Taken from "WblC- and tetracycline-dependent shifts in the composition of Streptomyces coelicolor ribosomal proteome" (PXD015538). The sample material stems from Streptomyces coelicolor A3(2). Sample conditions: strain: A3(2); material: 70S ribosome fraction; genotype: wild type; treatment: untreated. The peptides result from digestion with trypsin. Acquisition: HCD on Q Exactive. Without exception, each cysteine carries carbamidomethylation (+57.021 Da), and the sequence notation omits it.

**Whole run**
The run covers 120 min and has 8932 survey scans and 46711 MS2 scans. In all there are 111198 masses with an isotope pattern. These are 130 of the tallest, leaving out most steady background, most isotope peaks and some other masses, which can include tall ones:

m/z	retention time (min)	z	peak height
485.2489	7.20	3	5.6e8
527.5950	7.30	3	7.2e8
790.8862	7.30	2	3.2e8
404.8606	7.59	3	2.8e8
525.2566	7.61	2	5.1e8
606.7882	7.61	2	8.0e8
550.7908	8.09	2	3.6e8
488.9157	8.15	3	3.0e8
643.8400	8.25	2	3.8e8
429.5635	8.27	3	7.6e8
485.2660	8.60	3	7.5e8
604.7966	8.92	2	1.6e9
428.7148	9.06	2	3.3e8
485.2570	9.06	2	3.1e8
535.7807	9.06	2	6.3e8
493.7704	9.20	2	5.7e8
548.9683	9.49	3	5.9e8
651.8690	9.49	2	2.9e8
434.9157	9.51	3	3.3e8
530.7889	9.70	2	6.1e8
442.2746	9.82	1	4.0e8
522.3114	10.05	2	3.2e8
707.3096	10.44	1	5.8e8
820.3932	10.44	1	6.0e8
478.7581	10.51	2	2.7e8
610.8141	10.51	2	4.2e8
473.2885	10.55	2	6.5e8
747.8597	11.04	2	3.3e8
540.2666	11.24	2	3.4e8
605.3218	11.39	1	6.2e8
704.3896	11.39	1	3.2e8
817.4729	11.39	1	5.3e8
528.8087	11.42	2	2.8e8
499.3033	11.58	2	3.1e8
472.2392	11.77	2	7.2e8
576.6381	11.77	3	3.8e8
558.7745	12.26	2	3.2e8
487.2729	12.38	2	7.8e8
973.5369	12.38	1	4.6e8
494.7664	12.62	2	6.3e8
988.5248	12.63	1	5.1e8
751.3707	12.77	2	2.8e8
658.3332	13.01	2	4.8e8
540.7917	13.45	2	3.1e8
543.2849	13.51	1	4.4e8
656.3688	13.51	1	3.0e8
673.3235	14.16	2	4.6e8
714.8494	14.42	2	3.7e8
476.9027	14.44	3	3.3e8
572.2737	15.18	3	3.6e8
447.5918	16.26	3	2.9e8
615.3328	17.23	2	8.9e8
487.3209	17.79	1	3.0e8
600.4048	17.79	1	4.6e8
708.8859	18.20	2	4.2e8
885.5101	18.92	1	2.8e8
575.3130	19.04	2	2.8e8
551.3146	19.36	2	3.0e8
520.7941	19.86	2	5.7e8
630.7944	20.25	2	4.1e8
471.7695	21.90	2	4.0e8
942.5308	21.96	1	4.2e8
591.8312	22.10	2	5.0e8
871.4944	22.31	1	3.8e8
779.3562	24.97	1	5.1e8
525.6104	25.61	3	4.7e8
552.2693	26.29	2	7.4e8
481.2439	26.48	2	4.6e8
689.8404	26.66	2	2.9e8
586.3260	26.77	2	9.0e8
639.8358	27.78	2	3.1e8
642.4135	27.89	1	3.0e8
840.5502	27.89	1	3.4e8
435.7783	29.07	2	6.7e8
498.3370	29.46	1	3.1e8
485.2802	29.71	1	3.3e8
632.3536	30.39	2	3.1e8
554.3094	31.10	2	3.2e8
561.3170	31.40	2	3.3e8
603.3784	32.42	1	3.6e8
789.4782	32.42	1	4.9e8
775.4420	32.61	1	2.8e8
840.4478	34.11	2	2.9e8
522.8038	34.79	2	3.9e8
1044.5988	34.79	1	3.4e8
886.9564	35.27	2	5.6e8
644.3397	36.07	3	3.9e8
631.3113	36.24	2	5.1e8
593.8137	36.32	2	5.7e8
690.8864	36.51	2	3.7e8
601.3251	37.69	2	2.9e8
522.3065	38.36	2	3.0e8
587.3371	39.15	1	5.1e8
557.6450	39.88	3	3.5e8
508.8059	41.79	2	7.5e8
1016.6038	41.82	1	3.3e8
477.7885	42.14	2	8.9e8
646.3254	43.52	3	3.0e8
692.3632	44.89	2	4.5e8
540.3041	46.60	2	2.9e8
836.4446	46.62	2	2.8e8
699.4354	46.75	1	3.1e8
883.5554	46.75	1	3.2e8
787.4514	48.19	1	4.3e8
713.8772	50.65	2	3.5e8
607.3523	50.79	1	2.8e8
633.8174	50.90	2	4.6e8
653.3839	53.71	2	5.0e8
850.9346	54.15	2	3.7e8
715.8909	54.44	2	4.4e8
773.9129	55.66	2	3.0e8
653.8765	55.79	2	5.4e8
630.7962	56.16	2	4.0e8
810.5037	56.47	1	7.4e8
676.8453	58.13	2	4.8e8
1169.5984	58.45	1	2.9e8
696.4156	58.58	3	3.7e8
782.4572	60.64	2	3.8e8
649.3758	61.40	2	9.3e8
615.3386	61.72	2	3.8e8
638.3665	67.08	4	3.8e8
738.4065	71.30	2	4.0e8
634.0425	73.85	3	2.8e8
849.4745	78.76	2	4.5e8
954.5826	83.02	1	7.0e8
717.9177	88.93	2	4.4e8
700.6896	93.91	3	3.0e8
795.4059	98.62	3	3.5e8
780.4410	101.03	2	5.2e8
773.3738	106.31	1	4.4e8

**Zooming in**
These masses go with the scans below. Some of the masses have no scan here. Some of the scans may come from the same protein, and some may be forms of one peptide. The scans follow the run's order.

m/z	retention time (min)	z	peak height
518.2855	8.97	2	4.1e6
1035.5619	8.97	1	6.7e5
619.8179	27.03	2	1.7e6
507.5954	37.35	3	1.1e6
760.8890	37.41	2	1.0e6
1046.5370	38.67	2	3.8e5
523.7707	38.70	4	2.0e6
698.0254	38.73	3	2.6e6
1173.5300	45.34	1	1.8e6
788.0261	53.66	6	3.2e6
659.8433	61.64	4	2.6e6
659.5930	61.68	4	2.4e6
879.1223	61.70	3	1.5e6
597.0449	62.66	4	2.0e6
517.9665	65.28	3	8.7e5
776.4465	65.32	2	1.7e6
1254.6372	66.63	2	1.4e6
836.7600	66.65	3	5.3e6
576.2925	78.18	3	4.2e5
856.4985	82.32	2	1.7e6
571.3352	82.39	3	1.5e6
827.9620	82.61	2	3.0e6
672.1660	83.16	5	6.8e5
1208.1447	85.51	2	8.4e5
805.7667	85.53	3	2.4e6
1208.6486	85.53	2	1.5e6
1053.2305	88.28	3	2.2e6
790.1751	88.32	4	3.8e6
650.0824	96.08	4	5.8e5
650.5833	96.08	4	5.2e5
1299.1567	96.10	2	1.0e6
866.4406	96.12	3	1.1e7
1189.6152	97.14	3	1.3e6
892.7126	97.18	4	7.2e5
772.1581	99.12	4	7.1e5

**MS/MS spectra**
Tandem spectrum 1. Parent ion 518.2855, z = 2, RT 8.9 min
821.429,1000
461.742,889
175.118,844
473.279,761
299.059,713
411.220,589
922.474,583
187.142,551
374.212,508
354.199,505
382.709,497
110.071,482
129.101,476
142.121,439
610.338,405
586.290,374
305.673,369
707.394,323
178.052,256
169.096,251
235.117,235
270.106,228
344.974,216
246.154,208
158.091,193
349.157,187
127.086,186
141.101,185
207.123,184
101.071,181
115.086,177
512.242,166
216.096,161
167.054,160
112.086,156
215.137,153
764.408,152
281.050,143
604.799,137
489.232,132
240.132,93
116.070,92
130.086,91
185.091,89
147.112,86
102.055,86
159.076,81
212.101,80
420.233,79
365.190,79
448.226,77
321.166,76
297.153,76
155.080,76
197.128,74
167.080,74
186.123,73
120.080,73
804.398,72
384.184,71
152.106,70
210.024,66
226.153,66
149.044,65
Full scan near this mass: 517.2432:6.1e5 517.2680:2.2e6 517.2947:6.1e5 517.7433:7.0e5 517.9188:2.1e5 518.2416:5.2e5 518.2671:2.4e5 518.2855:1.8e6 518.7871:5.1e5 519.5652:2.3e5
Plausible peptides:
* ITGGPHVQAR, 99%
Peak identities: 821.429 is y_8, 461.742 is y_9²⁺, 175.118 is y_1, 473.279 is y_4, 411.220 is y_8²⁺, 922.474 is y_9, 187.142 is a_2, 374.212 is y_3, 354.199 is y_6²⁺, 382.709 is y_7²⁺, 110.071 is immonium H, 610.338 is y_5, 305.673 is y_5²⁺, 707.394 is y_6, 235.117 is int(PH), 246.154 is y_2, 158.091 is y_1-NH3, 349.157 is int(GGPH), 127.086 is int(GP-CO), 207.123 is int(PH-CO), 101.071 is immonium Q, 216.096 is int(TGG), 112.086 is immonium R-NH3, 215.137 is b_2, 764.408 is y_7, 159.076 is int(TG), 212.101 is int(GGP), 365.190 is int(HVQ), 155.080 is int(GP), 197.128 is b_2-H2O, 804.398 is y_8-NH3

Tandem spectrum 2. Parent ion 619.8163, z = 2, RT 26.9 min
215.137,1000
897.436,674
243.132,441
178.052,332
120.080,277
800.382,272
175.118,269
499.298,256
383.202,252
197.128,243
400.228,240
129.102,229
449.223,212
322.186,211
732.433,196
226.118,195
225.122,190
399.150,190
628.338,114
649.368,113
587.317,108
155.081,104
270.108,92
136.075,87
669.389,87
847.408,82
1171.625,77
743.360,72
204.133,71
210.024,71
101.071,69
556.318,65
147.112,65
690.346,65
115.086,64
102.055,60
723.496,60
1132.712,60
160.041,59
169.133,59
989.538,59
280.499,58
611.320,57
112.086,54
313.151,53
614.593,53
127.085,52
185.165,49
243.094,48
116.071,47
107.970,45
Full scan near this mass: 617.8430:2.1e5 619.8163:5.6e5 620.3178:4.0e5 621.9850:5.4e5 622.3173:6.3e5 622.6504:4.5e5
Plausible peptides:
* ELVPGDEVPQR, 99%
Peak identities: 215.137 is a_2, 897.436 is y_8, 243.132 is b_2, 800.382 is y_7, 175.118 is y_1, 499.298 is y_4, 383.202 is y_3-NH3, 197.128 is int(VP), 400.228 is y_3, 449.223 is y_8²⁺, 226.118 is int(PQ), 225.122 is b_2-H2O, 399.150 is int(PGDE), 628.338 is y_5, 155.081 is int(PG), 270.108 is int(PGD), 743.360 is y_6, 101.071 is immonium Q, 102.055 is a_1, 169.133 is int(VP-CO), 611.320 is y_5-NH3, 112.086 is immonium R-NH3, 127.085 is int(PG-CO)

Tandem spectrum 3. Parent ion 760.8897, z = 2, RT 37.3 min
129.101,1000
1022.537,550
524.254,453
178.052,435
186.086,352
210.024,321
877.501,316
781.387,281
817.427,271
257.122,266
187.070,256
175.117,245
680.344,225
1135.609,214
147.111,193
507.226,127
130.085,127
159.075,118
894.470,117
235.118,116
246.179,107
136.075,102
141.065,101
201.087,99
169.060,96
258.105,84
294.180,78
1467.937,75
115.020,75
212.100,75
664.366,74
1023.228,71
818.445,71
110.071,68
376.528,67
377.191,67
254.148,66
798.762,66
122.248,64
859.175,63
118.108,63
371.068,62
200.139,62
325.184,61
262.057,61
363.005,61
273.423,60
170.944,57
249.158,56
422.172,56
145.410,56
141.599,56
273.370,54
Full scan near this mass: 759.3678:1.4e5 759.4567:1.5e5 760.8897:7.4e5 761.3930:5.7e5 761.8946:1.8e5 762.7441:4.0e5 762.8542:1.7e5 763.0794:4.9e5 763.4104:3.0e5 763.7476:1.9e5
Plausible peptides:
* ANAELGALTGVPHDR, 99%
Peak identities: 1022.537 is y_10, 524.254 is y_4, 186.086 is b_2, 781.387 is y_7, 257.122 is b_3, 175.117 is y_1, 680.344 is y_6, 1135.609 is y_11, 507.226 is y_4-NH3, 894.470 is y_8, 169.060 is b_2-NH3, 110.071 is immonium H, 254.148 is int(GVP)

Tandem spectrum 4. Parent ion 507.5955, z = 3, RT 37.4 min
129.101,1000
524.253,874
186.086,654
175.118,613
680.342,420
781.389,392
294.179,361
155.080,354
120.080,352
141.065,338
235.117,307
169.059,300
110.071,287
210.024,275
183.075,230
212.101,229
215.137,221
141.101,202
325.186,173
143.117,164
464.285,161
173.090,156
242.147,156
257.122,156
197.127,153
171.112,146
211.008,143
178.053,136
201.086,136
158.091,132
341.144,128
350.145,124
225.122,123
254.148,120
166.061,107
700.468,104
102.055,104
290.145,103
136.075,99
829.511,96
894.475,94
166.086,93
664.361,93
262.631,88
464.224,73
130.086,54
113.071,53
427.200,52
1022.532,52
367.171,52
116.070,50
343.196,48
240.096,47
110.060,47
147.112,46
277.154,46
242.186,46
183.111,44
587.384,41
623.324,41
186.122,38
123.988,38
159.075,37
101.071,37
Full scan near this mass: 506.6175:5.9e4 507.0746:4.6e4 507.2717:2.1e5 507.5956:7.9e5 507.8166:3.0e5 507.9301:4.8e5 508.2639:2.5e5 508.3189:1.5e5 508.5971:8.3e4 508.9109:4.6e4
Same neutral mass as scan 3, at another charge and at about the same time. Recurring here: scan 3's b_2, b_3, y_1, y_4, y_6, y_7, y_8 and y_10.
Plausible peptides:
* ANAELGALTGVPHDR, 99%
Peak identities: 524.253 is y_4, 186.086 is b_2, 175.118 is y_1, 680.342 is y_6, 781.389 is y_7, 169.059 is b_2-NH3, 110.071 is immonium H, 242.147 is int(LGA), 257.122 is b_3, 158.091 is a_2, 350.145 is int(PHD), 254.148 is int(GVP), 102.055 is immonium E, 290.145 is y_2, 894.475 is y_8, 262.631 is y_4²⁺, 427.200 is y_3, 1022.532 is y_10, 343.196 is int(GALT), 240.096 is b_3-NH3, 623.324 is y_5

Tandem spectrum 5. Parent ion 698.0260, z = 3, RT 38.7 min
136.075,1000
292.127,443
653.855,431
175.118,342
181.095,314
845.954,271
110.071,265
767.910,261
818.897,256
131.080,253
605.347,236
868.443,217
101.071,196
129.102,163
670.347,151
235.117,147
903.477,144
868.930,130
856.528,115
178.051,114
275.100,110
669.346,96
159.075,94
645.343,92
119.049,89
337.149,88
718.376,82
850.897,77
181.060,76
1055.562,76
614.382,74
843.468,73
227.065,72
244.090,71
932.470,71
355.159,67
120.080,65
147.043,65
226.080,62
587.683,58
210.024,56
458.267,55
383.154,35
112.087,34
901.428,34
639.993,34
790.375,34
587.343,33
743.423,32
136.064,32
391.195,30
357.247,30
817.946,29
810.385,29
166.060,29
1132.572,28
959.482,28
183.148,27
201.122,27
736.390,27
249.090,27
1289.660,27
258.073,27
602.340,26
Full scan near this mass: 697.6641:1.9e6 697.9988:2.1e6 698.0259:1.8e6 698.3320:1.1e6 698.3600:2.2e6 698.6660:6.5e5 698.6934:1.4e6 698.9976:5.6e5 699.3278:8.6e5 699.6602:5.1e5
Plausible peptides:
* SAQDGVVEPHQMQQLIRR, 90%
Peak identities: 653.855 is y_10²⁺, 175.118 is y_1, 845.954 is y_14²⁺, 110.071 is immonium H, 767.910 is y_12²⁺, 131.080 is a_2, 101.071 is immonium Q, 159.075 is b_2, 645.343 is y_10-NH3²⁺, 718.376 is y_11²⁺, 1055.562 is y_8-NH3, 112.087 is immonium R-NH3, 959.482 is b_17²⁺

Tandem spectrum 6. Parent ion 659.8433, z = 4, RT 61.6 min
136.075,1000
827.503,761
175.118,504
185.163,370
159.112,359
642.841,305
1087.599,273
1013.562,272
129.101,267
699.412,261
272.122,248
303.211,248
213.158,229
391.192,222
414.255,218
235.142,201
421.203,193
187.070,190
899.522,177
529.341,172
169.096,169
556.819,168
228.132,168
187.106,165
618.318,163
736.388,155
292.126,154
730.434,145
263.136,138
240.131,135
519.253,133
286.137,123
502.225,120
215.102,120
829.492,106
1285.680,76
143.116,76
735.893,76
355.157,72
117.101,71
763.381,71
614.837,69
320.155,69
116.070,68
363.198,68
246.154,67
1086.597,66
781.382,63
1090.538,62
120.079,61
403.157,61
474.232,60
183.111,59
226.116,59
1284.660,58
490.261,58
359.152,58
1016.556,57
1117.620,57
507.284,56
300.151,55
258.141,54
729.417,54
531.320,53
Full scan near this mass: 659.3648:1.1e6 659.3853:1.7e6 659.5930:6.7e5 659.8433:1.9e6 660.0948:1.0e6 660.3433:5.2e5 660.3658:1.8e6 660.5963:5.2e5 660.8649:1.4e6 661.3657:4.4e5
Plausible peptides:
* VQAGYVYVDGLSVGDVGEPALKDRK with an M+1 precursor, 90%
Peak identities: 136.075 is immonium Y, 827.503 is y_7, 642.841 is y_12²⁺, 1013.562 is y_9, 129.101 is y_1-H2O, 272.122 is int(VDG), 303.211 is y_2, 391.192 is int(AGYV), 414.255 is y_7²⁺, 556.819 is y_10²⁺, 228.132 is b_2, 618.318 is b_6, 292.126 is int(AGY), 240.131 is int(GLS-H2O), 519.253 is b_5, 286.137 is int(DGL), 502.225 is b_5-NH3, 735.893 is y_14²⁺, 355.157 is int(GEPA), 320.155 is int(GYV), 781.382 is b_7, 359.152 is int(SVGD), 507.284 is y_9²⁺, 258.141 is int(GLS)

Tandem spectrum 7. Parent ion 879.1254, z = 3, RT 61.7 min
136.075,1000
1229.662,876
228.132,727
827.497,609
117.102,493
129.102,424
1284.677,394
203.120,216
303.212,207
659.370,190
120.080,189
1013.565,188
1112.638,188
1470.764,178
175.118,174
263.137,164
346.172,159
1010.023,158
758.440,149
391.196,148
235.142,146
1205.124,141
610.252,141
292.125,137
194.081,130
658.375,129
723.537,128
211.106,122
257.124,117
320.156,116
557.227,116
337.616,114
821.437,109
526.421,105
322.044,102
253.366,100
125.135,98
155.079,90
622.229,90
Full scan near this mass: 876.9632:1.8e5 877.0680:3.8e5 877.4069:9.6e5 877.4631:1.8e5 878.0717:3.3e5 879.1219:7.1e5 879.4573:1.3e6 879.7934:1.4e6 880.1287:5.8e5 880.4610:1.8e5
Plausible peptides:
* VQAGYVYVDGLSVGDVGEPALKDRK, 90%
Peak identities: 136.075 is immonium Y, 228.132 is b_2, 827.497 is y_7, 129.102 is y_1-H2O, 1284.677 is y_12, 303.212 is y_2, 1013.565 is y_9, 1112.638 is y_10, 1470.764 is y_14, 391.196 is int(AGYV), 292.125 is int(AGY), 211.106 is b_2-NH3, 257.124 is int(QAG), 320.156 is int(GYV)

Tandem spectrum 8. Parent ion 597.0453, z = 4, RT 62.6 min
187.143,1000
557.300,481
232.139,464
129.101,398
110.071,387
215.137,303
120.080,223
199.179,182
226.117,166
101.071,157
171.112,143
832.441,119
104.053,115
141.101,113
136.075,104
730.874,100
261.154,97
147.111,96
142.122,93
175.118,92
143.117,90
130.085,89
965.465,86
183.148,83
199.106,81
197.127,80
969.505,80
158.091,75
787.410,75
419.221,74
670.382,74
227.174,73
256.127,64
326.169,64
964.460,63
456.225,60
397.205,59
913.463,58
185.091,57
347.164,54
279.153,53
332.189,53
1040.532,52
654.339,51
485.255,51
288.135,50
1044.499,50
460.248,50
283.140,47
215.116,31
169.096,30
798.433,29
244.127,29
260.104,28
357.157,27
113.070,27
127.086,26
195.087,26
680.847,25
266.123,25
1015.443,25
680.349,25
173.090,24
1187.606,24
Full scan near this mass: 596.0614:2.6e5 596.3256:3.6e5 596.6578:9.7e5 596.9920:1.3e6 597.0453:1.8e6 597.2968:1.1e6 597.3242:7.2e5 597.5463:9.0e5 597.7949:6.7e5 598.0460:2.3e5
Plausible peptides:
* TPAGMVVHTGDFKMDQLPLDGR, 99%
Peak identities: 557.300 is y_5, 232.139 is y_2, 110.071 is immonium H, 120.080 is immonium F, 226.117 is int(PAG), 101.071 is immonium Q, 171.112 is a_2, 104.053 is immonium M, 175.118 is y_1, 199.106 is b_2, 158.091 is y_1-NH3, 670.382 is y_6, 326.169 is int(PLD), 456.225 is int(PAGMV), 397.205 is b_8²⁺, 913.463 is y_8, 347.164 is y_3, 279.153 is y_5²⁺, 288.135 is int(GMV), 1044.499 is y_9, 460.248 is y_4, 215.116 is y_2-NH3, 798.433 is y_7, 260.104 is int(AGM), 357.157 is int(PAGM)
Another precursor seems to contribute: TLITTAFAHGASVVSANK [z=3] - 147.111 is y_1, 215.137 is b_2, 261.154 is y_2, 332.189 is y_3, 419.221 is y_4, 832.441 is y_9, 969.505 is y_10, 1187.606 is y_12

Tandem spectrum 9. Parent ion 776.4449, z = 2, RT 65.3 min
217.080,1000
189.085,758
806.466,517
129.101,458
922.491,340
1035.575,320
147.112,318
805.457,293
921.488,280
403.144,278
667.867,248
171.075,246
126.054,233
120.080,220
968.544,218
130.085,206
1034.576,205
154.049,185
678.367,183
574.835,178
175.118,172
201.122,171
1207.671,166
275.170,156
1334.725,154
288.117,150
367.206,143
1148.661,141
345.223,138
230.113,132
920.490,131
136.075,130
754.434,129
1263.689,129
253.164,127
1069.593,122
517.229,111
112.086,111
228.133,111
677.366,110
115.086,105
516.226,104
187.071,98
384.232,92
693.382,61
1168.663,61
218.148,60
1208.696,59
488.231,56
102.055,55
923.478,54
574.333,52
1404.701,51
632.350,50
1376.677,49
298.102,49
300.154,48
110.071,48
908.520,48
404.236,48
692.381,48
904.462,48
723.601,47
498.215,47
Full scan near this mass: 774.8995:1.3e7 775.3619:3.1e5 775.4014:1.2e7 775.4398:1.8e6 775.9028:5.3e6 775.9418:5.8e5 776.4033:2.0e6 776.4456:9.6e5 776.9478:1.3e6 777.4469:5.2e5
Plausible peptides:
* GGLRVTPLGGLGEIGR, 90%
Peak identities: 968.544 is y_10, 175.118 is y_1, 1207.671 is b_13, 367.206 is b_4-NH3, 345.223 is y_3, 1069.593 is y_11, 112.086 is immonium R-NH3, 228.133 is b_3, 384.232 is b_4, 1168.663 is y_12, 102.055 is immonium E, 908.520 is b_10
Another precursor seems to contribute: SEADLLDIRNFGAK [z=2] - 147.112 is y_1, 217.080 is b_2, 218.148 is y_2, 275.170 is y_3, 288.117 is b_3, 403.144 is b_4, 516.226 is b_5, 692.381 is y_6, 805.457 is y_7, 920.490 is y_8

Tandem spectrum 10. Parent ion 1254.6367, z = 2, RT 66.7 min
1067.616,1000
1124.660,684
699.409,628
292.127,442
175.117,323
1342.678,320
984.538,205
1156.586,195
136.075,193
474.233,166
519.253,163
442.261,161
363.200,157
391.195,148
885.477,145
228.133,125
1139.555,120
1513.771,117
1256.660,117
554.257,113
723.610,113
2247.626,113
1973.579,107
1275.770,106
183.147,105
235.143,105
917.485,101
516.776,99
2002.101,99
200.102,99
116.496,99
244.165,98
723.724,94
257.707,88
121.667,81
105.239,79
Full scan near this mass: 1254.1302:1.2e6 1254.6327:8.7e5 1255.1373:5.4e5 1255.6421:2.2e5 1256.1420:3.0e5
Plausible peptides:
* VQAGYVYVDGLSVGDVGEPALKDR with an M+1 precursor, 90%
Peak identities: 699.409 is y_6, 292.127 is int(AGY), 175.117 is y_1, 1342.678 is y_13, 984.538 is y_9, 1156.586 is y_11, 136.075 is immonium Y, 519.253 is b_5, 391.195 is int(AGYV), 885.477 is y_8, 228.133 is b_2, 1139.555 is y_11-NH3

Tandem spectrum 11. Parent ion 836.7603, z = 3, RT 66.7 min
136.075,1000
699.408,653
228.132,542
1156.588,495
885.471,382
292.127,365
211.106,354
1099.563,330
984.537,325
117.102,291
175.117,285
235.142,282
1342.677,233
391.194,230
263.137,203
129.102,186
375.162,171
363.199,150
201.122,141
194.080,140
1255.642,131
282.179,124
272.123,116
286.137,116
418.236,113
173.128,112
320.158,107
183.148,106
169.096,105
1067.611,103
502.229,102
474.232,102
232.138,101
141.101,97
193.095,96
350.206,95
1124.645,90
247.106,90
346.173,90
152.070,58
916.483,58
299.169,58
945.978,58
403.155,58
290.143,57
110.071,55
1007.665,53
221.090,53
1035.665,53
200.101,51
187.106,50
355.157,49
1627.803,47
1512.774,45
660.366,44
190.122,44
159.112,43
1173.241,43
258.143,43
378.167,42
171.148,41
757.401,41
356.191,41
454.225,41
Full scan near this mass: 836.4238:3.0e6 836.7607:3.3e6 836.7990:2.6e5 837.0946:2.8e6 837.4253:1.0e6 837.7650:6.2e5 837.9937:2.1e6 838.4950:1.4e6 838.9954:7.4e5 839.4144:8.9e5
Plausible peptides:
* VQAGYVYVDGLSVGDVGEPALKDR with an M+1 precursor, 99%
Peak identities: 136.075 is immonium Y, 699.408 is y_6, 228.132 is b_2, 1156.588 is y_11, 885.471 is y_8, 292.127 is int(AGY), 211.106 is b_2-NH3, 1099.563 is y_10, 984.537 is y_9, 175.117 is y_1, 235.142 is int(YV-CO), 1342.677 is y_13, 391.194 is int(AGYV), 263.137 is int(YV), 201.122 is int(LS), 1255.642 is y_12, 282.179 is int(PAL), 272.123 is int(VDG), 286.137 is int(DGL), 418.236 is y_3, 173.128 is int(LS-CO), 320.158 is int(GYV), 169.096 is int(PA), 502.229 is b_5-NH3, 141.101 is int(PA-CO), 193.095 is int(GY-CO), 350.206 is y_6²⁺, 299.169 is b_3, 290.143 is y_2, 221.090 is int(GY), 200.101 is int(QA), 187.106 is int(SV), 355.157 is int(GEPA), 1627.803 is y_16, 1512.774 is y_15, 159.112 is int(SV-CO), 258.143 is int(GLS), 356.191 is b_4

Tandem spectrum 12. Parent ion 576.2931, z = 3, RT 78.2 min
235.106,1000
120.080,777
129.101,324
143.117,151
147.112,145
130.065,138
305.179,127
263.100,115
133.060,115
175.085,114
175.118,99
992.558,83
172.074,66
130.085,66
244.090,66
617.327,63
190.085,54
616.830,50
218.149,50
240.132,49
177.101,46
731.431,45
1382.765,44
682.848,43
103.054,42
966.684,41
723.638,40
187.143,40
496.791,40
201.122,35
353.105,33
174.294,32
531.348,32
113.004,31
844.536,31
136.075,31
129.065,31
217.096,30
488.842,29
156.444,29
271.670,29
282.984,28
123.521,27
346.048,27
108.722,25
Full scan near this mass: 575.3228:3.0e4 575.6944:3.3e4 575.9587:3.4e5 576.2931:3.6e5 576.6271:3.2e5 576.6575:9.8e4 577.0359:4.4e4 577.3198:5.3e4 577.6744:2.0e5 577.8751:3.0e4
Plausible peptides:
* DFVDQEGFEKLLSAK with an M+1 precursor, 99%
Peak identities: 235.106 is a_2, 120.080 is immonium F, 129.101 is y_1-H2O, 147.112 is y_1, 305.179 is y_3, 263.100 is b_2, 992.558 is y_9, 130.085 is y_1-NH3, 244.090 is int(DQ), 617.327 is y_11-NH3²⁺ isotope, 616.830 is y_11-NH3²⁺, 218.149 is y_2, 682.848 is y_12²⁺, 496.791 is y_9²⁺, 201.122 is y_2-NH3, 531.348 is y_5

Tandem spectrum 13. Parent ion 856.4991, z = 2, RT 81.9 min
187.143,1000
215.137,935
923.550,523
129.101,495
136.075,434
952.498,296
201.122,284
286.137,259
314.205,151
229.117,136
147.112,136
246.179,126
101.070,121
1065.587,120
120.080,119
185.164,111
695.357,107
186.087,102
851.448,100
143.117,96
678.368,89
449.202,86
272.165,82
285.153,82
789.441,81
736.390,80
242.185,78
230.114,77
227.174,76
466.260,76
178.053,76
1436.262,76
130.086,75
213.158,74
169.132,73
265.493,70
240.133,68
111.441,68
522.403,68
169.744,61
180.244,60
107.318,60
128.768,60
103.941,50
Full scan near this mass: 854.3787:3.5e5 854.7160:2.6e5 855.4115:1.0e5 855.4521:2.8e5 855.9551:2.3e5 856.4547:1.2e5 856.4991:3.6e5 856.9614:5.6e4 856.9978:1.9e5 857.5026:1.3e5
Plausible peptides:
* DLGYLKVPPGLVVDVK, 90%
Peak identities: 923.550 is y_9, 129.101 is y_1-H2O, 136.075 is immonium Y, 201.122 is a_2, 286.137 is b_3, 229.117 is b_2, 147.112 is y_1, 246.179 is y_2, 449.202 is b_4, 789.441 is b_7, 130.086 is y_1-NH3

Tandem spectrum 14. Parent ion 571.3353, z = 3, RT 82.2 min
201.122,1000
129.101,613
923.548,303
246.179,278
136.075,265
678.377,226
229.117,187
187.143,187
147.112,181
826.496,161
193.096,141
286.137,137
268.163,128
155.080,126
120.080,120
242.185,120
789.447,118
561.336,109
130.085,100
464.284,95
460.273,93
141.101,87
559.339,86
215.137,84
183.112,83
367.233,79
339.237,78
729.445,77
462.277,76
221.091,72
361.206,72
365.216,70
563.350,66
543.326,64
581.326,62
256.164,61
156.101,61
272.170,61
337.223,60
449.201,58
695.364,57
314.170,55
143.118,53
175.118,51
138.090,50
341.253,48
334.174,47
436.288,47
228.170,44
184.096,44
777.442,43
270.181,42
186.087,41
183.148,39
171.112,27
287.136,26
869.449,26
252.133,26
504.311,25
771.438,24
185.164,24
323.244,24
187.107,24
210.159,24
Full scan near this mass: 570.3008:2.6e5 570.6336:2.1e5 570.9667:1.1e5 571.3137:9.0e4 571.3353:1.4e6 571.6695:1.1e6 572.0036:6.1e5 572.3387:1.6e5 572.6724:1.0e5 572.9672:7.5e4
The same neutral mass as scan 13, at another charge and at about the same time. Shared peaks include scan 13's b_2, b_3, b_4, b_7, y_1, y_2 and y_9.
Plausible peptides:
* DLGYLKVPPGLVVDVK, 99%
Peak identities: 201.122 is a_2, 129.101 is y_1-H2O, 923.548 is y_9, 246.179 is y_2, 136.075 is immonium Y, 229.117 is b_2, 147.112 is y_1, 826.496 is y_8, 193.096 is int(GY-CO), 286.137 is b_3, 268.163 is int(PGL), 155.080 is int(PG), 242.185 is int(LK), 789.447 is b_7, 130.085 is y_1-NH3, 464.284 is int(PPGLV), 460.273 is y_4, 559.339 is y_5, 367.233 is int(PGLV), 729.445 is y_7, 462.277 is y_9²⁺, 221.091 is int(GY), 361.206 is y_3, 365.216 is int(PPGL), 563.350 is int(PPGLVV), 581.326 is int(PGLVVD), 449.201 is b_4, 314.170 is int(VVD), 143.118 is int(LG-CO), 341.253 is int(LKV), 334.174 is int(LGY), 228.170 is y_2-H2O, 270.181 is int(GLV), 171.112 is int(LG), 252.133 is int(PPG), 504.311 is int(YLKV), 771.438 is b_7-H2O

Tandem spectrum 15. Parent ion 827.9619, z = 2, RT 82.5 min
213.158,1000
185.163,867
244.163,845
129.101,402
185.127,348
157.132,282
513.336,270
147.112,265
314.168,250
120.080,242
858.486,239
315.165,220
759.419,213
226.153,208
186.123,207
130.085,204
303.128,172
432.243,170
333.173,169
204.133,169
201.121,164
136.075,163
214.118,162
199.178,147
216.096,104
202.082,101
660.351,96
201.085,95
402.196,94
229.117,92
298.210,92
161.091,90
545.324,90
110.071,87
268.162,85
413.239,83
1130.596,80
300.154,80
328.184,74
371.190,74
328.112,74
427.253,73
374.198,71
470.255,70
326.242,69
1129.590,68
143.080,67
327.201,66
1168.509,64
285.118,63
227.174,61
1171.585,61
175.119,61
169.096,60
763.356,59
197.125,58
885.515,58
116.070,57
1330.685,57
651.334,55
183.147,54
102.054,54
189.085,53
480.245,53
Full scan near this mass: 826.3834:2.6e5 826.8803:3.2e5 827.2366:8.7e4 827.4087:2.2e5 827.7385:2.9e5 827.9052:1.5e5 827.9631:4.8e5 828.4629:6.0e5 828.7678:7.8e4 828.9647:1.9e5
Plausible peptides:
* IVIAEDGVVVDLVEGK, 99%
Peak identities: 213.158 is b_2, 185.163 is a_2, 129.101 is y_1-H2O, 147.112 is y_1, 314.168 is int(IAE), 858.486 is y_8, 315.165 is y_3-H2O, 759.419 is y_7, 186.123 is y_2-H2O, 130.085 is y_1-NH3, 432.243 is y_4, 333.173 is y_3, 204.133 is y_2, 660.351 is y_6, 298.210 is int(VVV), 545.324 is y_5, 413.239 is int(VIAE), 328.184 is int(VDL), 371.190 is int(DGVV), 427.253 is int(VVDL), 326.242 is b_3, 102.054 is immonium E

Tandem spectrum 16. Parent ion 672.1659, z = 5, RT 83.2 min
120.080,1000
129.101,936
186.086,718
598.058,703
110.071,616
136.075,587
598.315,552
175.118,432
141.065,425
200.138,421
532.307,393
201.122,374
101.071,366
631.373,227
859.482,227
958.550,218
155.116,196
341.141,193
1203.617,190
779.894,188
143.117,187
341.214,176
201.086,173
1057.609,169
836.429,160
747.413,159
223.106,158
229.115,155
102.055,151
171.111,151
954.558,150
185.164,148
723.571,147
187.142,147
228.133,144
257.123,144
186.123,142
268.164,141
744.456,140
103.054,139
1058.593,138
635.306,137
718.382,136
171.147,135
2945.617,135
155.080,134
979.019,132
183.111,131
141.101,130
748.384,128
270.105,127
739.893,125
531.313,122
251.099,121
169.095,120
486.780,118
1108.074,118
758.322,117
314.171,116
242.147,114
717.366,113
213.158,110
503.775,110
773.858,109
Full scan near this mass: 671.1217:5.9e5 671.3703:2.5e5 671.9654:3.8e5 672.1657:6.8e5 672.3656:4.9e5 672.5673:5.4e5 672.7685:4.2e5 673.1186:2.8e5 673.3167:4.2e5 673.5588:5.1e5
Plausible peptides:
* ANAELGALTGVPHDRIVIAEDGVVVDLVEGKAK with an M+1 precursor, 90%
Peak identities: 129.101 is y_1-H2O, 186.086 is b_2, 110.071 is immonium H, 200.138 is y_2-H2O, 532.307 is y_5, 201.122 is y_2-NH3, 631.373 is y_6, 859.482 is y_8, 958.550 is y_9, 1057.609 is y_10, 102.055 is immonium E, 257.123 is b_3, 744.456 is y_7, 314.171 is int(AEL), 242.147 is int(LGA)

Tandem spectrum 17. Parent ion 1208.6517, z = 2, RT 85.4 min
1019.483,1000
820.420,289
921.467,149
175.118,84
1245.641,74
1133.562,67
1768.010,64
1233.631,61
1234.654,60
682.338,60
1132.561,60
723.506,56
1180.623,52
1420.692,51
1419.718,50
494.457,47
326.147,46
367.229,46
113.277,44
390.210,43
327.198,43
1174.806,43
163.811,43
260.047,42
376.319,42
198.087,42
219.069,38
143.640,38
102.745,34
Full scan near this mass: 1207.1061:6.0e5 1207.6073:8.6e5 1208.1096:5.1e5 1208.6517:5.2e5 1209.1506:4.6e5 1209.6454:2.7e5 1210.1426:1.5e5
Plausible peptides:
* IVNGDTVILASSLIPGNENAVYR with an M+1 precursor, 80%
* IVN[Deamidated]GDTVILASSLIPGNENAVYR, 10%
Peak identities under the best match: 1019.483 is y_9, 175.118 is y_1, 1245.641 is y_11, 1133.562 is y_10 isotope, 682.338 is b_7-NH3, 1132.561 is y_10, 1419.718 is y_13, 327.198 is b_3

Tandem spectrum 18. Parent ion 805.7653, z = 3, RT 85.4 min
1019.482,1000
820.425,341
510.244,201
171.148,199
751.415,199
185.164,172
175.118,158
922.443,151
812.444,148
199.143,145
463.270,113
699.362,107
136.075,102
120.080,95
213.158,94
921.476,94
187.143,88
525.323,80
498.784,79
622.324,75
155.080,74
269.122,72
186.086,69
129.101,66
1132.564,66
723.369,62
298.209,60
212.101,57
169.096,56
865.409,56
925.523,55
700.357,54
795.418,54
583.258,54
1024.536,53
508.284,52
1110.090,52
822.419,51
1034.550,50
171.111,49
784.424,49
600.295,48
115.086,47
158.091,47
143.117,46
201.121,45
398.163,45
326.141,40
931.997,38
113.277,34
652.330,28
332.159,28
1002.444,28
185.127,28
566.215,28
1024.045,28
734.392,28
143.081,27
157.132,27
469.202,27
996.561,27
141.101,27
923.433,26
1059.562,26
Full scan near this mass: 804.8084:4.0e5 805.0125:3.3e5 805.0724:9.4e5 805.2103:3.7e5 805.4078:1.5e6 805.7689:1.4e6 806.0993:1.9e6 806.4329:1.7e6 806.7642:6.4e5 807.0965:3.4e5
Plausible peptides:
* IVNGDTVILASSLIPGNENAVYR, 99%
Peak identities: 1019.482 is y_9, 510.244 is y_9²⁺, 185.164 is a_2, 175.118 is y_1, 812.444 is b_8, 699.362 is b_7, 136.075 is immonium Y, 213.158 is b_2, 622.324 is y_5, 155.080 is int(PG), 269.122 is int(PGN), 186.086 is int(NA), 1132.564 is y_10, 298.209 is int(ILA), 865.409 is y_7, 925.523 is b_9, 795.418 is b_8-NH3, 508.284 is y_4, 171.111 is int(AV), 600.295 is b_6, 158.091 is y_1-NH3, 143.117 is int(AV-CO), 201.121 is int(TV), 398.163 is int(PGNE), 185.127 is int(LA), 157.132 is int(LA-CO), 996.561 is b_10

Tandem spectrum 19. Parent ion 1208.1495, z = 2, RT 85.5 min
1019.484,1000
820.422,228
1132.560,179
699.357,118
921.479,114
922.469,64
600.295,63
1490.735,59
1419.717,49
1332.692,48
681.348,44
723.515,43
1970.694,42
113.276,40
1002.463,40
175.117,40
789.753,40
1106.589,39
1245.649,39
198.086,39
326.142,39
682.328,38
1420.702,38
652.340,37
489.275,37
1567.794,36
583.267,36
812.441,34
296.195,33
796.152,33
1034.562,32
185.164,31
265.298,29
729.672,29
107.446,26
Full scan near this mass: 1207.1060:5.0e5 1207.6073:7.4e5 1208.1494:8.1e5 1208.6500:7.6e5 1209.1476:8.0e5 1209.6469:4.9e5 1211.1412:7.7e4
Same neutral mass as scan 18, at another charge and at about the same time. The peaks in common include scan 18's b_6, b_7, b_8, y_1, y_9 and y_10.
Plausible peptides:
* IVNGDTVILASSLIPGNENAVYR, 90%
Peak identities: 1019.484 is y_9, 1132.560 is y_10, 699.357 is b_7, 600.295 is b_6, 1490.735 is y_14, 1419.717 is y_13, 1332.692 is y_12, 681.348 is b_7-H2O, 1002.463 is y_9-NH3, 175.117 is y_1, 1245.649 is y_11, 682.328 is b_7-NH3, 583.267 is b_6-NH3, 812.441 is b_8, 185.164 is a_2

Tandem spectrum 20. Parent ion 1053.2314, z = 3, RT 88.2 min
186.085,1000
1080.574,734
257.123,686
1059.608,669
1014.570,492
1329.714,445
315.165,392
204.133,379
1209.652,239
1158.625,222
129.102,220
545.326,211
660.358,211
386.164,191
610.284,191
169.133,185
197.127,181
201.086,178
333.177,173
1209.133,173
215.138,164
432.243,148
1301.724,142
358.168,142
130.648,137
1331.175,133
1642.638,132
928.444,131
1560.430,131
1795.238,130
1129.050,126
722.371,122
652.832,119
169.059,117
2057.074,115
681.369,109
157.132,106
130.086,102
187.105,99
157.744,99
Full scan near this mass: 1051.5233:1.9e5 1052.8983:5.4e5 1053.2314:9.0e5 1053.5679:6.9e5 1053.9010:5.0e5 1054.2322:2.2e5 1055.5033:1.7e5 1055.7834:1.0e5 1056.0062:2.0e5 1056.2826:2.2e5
Plausible peptides:
* ANAELGALTGVPHDRIVIAEDGVVVDLVEGK with an M+1 precursor, 90%
Peak identities: 186.085 is b_2, 1080.574 is y_20²⁺, 257.123 is b_3, 1014.570 is y_10, 1329.714 is y_13, 315.165 is y_3-H2O, 204.133 is y_2, 1158.625 is y_22²⁺, 129.102 is y_1-H2O, 545.326 is y_5, 660.358 is y_6, 386.164 is b_4, 610.284 is b_7-NH3, 169.133 is int(VP-CO), 197.127 is int(VP), 201.086 is int(AE), 333.177 is y_3, 1209.133 is y_23²⁺, 215.138 is int(LT), 432.243 is y_4, 358.168 is a_4, 722.371 is b_8-H2O, 169.059 is b_2-NH3, 130.086 is y_1-NH3, 187.105 is y_2-NH3

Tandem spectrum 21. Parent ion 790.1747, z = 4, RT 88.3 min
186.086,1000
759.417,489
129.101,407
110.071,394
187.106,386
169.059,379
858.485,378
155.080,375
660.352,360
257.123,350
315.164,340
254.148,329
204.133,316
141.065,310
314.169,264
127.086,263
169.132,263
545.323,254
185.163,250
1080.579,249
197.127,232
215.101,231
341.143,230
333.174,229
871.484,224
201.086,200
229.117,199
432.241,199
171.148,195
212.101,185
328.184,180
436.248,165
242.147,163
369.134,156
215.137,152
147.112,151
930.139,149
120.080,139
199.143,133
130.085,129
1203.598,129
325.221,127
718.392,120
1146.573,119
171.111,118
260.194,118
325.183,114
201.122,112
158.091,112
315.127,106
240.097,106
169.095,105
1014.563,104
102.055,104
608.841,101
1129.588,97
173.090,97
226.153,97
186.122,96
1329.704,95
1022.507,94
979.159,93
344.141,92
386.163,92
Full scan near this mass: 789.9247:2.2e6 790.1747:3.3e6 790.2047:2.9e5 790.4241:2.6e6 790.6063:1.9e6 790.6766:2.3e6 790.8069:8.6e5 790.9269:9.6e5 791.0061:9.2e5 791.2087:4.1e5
Plausible peptides:
* ANAELGALTGVPHDRIVIAEDGVVVDLVEGK with an M+1 precursor, 90%
Peak identities: 186.086 is b_2, 759.417 is y_7, 129.101 is y_1-H2O, 110.071 is immonium H, 187.106 is y_2-NH3, 169.059 is b_2-NH3, 858.485 is y_8, 660.352 is y_6, 257.123 is b_3, 315.164 is y_3-H2O, 254.148 is int(GVP), 204.133 is y_2, 314.169 is int(AEL), 169.132 is int(VP-CO), 545.323 is y_5, 1080.579 is y_20²⁺, 197.127 is int(VP), 215.101 is int(VD), 333.174 is y_3, 201.086 is int(AE), 229.117 is int(DL), 432.241 is y_4, 171.148 is int(VV-CO), 328.184 is int(VDL), 242.147 is int(LGA), 369.134 is b_4-NH3, 215.137 is int(LT), 147.112 is y_1, 199.143 is int(VV), 130.085 is y_1-NH3, 718.392 is int(PHDRIV), 171.111 is int(LG), 201.122 is int(DL-CO), 158.091 is a_2, 315.127 is int(NAE), 240.097 is b_3-NH3, 102.055 is immonium E, 173.090 is int(AE-CO), 186.122 is y_2-H2O, 386.163 is b_4

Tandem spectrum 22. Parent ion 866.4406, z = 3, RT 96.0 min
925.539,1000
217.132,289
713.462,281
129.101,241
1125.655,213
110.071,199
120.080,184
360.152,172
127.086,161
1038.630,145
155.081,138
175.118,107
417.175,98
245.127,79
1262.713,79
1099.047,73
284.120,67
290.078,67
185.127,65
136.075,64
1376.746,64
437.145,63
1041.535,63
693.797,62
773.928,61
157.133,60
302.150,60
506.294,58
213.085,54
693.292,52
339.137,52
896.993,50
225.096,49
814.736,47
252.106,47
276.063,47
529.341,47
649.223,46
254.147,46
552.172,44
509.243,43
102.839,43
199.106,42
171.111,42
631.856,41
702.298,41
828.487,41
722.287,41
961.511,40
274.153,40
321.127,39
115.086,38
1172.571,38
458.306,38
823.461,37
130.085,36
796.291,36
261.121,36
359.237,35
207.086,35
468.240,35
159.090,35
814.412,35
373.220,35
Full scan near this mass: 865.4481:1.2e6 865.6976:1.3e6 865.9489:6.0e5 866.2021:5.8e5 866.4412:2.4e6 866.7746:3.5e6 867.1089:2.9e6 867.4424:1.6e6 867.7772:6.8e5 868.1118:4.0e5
Plausible peptides:
* VGPFDCEFVAVNHSIPDALAVAIR, 99%
Peak identities: 925.539 is y_9, 217.132 is int(PF-CO), 713.462 is y_7, 129.101 is a_2, 1125.655 is y_11, 110.071 is immonium H, 120.080 is immonium F, 360.152 is int(PFD), 127.086 is int(GP-CO), 1038.630 is y_10, 155.081 is int(GP), 175.118 is y_1, 417.175 is int(GPFD), 245.127 is int(PF), 1262.713 is y_12, 1099.047 is y_20²⁺, 284.120 is int(PDA), 290.078 is int(CE), 185.127 is int(AL), 1376.746 is y_13, 437.145 is int(CEF), 1041.535 is y_19²⁺, 773.928 is y_15²⁺, 157.133 is int(AL-CO), 302.150 is int(GPF), 213.085 is int(PD), 339.137 is int(NHS), 896.993 is y_17²⁺, 225.096 is int(HS), 252.106 is int(NH), 276.063 is int(DC), 529.341 is y_5, 649.223 is int(PFDCE), 254.147 is b_3, 552.172 is int(FDCE), 171.111 is int(VA), 631.856 is y_12²⁺, 828.487 is y_8, 961.511 is y_18²⁺, 321.127 is int(NHS-H2O), 1172.571 is y_21²⁺, 458.306 is y_4, 823.461 is y_16²⁺, 796.291 is int(PFDCEF), 359.237 is y_3, 207.086 is int(HS-H2O), 468.240 is int(PDALA), 814.412 is y_22³⁺

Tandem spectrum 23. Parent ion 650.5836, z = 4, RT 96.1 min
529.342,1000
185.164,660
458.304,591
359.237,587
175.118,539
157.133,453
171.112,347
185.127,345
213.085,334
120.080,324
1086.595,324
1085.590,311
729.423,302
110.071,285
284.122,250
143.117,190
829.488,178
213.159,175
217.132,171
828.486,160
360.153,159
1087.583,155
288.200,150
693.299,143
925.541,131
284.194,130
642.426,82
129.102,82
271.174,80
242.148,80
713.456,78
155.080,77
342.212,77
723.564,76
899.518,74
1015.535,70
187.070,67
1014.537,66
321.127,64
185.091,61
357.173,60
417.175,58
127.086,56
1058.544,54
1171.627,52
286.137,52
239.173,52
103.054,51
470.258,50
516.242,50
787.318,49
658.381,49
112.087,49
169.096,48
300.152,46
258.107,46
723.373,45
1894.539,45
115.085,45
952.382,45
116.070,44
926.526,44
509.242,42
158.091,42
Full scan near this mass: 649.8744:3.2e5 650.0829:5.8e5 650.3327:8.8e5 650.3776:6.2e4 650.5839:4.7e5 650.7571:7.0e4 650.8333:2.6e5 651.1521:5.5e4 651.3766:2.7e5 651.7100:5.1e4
Plausible peptides:
* VGPFDCEFVAVNHSIPDALAVAIR with an M+2 precursor, 90%
Peak identities: 529.342 is y_5, 458.304 is y_4, 359.237 is y_3, 175.118 is y_1, 157.133 is int(AL-CO), 171.112 is int(VA), 185.127 is int(AL), 213.085 is int(PD), 120.080 is immonium F, 110.071 is immonium H, 284.122 is int(PDA), 143.117 is int(VA-CO), 829.488 is y_8 isotope, 828.486 is y_8, 360.153 is int(PFD), 288.200 is y_2, 925.541 is y_9, 284.194 is int(LAV), 642.426 is y_6, 129.102 is a_2, 271.174 is y_2-NH3, 242.148 is int(AVA), 713.456 is y_7, 155.080 is int(GP), 342.212 is y_3-NH3, 187.070 is int(DA), 185.091 is int(PD-CO), 417.175 is int(GPFD), 127.086 is int(GP-CO), 516.242 is b_5, 112.087 is immonium R-NH3, 300.152 is int(DAL), 952.382 is b_8, 158.091 is y_1-NH3

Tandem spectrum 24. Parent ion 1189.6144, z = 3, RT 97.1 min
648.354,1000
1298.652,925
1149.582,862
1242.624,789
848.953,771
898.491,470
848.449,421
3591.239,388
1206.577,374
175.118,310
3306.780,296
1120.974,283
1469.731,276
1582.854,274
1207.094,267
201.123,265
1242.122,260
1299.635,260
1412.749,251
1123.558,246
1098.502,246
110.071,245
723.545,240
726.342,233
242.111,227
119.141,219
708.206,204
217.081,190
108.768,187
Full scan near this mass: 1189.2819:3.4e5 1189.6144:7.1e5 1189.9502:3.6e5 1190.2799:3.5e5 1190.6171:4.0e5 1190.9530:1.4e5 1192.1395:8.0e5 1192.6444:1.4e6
Plausible peptides:
* LSEEGIDLLLADSTN[Deamidated]AEVPGFVPPERDISNVLR, 45%
* LSEEGIDLLLADSTNAEVPGFVPPERDISNVLR with an M+1 precursor, 10%
* LSEEGIDLLLADSTNAEVPGFVPPERDISN[Deamidated]VLR, 5%
Peak identities under the best match: 648.354 is y_11²⁺, 1149.582 is y_21²⁺, 1242.624 is y_23²⁺, 848.953 is y_15²⁺ isotope, 848.449 is y_15²⁺, 175.118 is y_1, 1207.094 is y_22²⁺, 201.123 is b_2

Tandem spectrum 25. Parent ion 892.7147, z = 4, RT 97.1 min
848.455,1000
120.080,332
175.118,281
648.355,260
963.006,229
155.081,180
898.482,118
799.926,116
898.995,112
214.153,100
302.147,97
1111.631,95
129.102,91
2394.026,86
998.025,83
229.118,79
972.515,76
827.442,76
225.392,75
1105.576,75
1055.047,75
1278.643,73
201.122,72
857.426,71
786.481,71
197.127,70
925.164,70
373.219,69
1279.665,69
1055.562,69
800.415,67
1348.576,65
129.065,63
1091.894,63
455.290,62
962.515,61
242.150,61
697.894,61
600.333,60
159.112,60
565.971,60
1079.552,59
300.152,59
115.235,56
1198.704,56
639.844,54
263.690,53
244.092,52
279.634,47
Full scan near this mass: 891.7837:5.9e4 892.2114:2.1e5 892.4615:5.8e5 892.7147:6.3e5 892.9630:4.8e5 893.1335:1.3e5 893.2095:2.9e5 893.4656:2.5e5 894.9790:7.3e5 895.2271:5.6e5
Plausible peptides:
* LSEEGIDLLLADSTNAEVPGFVPPERDISNVLR with an M+2 precursor, 90%
Peak identities: 848.455 is y_15²⁺, 120.080 is immonium F, 175.118 is y_1, 648.355 is y_11²⁺, 155.081 is int(PG), 799.926 is y_14²⁺, 302.147 is int(PGF), 998.025 is y_18²⁺, 229.118 is int(ID), 1105.576 is y_20²⁺, 1055.047 is y_19²⁺, 201.122 is b_2, 857.426 is b_8, 197.127 is int(VP), 962.515 is y_17²⁺, 697.894 is y_12²⁺, 565.971 is y_15³⁺, 1079.552 is y_30³⁺, 300.152 is int(EGI), 639.844 is y_11-NH3²⁺

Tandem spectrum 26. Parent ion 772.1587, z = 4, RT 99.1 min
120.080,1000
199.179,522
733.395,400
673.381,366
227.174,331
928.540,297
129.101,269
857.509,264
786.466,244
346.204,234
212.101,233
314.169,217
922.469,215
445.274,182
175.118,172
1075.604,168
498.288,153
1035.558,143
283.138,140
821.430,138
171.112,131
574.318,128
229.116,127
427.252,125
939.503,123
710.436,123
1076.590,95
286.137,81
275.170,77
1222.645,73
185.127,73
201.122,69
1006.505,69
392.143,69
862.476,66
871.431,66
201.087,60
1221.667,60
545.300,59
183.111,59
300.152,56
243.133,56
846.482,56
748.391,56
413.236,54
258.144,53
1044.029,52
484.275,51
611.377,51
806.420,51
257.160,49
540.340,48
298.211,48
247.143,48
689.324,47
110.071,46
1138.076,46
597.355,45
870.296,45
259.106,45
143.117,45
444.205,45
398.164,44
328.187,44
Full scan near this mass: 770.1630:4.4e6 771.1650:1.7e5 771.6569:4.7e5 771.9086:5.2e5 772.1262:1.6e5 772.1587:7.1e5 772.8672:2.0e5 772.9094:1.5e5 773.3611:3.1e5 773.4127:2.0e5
Plausible peptides:
* ILGDEGIISVFVVMDSSTGKITGGPHVQAR with an M+2 precursor, 90%
Peak identities: 120.080 is immonium F, 199.179 is a_2, 227.174 is b_2, 212.101 is int(GGP), 922.469 is y_9, 445.274 is int(VFVV), 175.118 is y_1, 1035.558 is y_10, 821.430 is y_8, 286.137 is int(LGD), 871.431 is y_17²⁺, 300.152 is int(EGI), 748.391 is y_15²⁺, 413.236 is int(EGII), 1044.029 is y_20²⁺, 110.071 is immonium H

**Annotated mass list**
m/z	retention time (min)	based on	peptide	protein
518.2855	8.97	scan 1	ITGGPHVQAR	rnj
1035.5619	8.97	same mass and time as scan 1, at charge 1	ITGGPHVQAR	rnj
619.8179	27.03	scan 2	ELVPGDEVPQR	cysA
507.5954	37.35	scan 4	ANAELGALTGVPHDR	rnj
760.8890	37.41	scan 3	ANAELGALTGVPHDR	rnj
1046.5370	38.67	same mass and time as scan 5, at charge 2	SAQDGVVEPHQMQQLIRR	rnj
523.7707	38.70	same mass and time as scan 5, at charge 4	SAQDGVVEPHQMQQLIRR	rnj
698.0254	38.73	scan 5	SAQDGVVEPHQMQQLIRR	rnj
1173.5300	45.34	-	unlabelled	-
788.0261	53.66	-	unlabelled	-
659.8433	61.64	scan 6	VQAGYVYVDGLSVGDVGEPALKDRK with an M+1 precursor	rnj
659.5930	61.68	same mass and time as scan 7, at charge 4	VQAGYVYVDGLSVGDVGEPALKDRK	rnj
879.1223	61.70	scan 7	VQAGYVYVDGLSVGDVGEPALKDRK	rnj
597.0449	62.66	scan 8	TPAGMVVHTGDFKMDQLPLDGR	rnj
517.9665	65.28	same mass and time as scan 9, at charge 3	GGLRVTPLGGLGEIGR	rnj
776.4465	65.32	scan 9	GGLRVTPLGGLGEIGR	rnj
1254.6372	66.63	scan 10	VQAGYVYVDGLSVGDVGEPALKDR with an M+1 precursor	rnj
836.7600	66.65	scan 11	VQAGYVYVDGLSVGDVGEPALKDR with an M+1 precursor	rnj
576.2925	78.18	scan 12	DFVDQEGFEKLLSAK with an M+1 precursor	cysA
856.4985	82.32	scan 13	DLGYLKVPPGLVVDVK	rnj
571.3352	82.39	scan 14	DLGYLKVPPGLVVDVK	rnj
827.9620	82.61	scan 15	IVIAEDGVVVDLVEGK	rnj
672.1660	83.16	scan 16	ANAELGALTGVPHDRIVIAEDGVVVDLVEGKAK with an M+1 precursor	rnj
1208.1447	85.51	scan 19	IVNGDTVILASSLIPGNENAVYR	rnj
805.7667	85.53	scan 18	IVNGDTVILASSLIPGNENAVYR	rnj
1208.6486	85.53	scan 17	IVNGDTVILASSLIPGNENAVYR with an M+1 precursor (uncertain)	rnj
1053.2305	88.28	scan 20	ANAELGALTGVPHDRIVIAEDGVVVDLVEGK with an M+1 precursor	rnj
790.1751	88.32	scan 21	ANAELGALTGVPHDRIVIAEDGVVVDLVEGK with an M+1 precursor	rnj
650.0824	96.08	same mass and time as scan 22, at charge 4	VGPFDCEFVAVNHSIPDALAVAIR	rnj
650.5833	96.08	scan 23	VGPFDCEFVAVNHSIPDALAVAIR with an M+2 precursor	rnj
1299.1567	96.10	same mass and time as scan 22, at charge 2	VGPFDCEFVAVNHSIPDALAVAIR	rnj
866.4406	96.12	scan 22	VGPFDCEFVAVNHSIPDALAVAIR	rnj
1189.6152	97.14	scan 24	LSEEGIDLLLADSTN[Deamidated]AEVPGFVPPERDISNVLR (only a guess)	rnj, if the peptide is right
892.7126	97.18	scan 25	LSEEGIDLLLADSTNAEVPGFVPPERDISNVLR with an M+2 precursor	rnj
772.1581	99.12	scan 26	ILGDEGIISVFVVMDSSTGKITGGPHVQAR with an M+2 precursor	rnj

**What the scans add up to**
- Scans 1, 3, 4, 5, 6, 7, 8, 9, 10, 11, 13, 14, 15, 16, 17, 18, 19, 20, 21, 22, 23, 25 and 26: 15 peptides of Ribonuclease J (rnj, O86842). These scans cover residues 17-32, 139-184, 194-226, 278-293, 330-352, 407-439, 444-498 and 521-538 of its 561 residues. Scan 24 may belong here too.
- Scans 2 and 12: 2 peptides of Sulfurtransferase (cysA, Q8CJU5). These scans cover residues 58-72 and 122-132 of its 281 residues.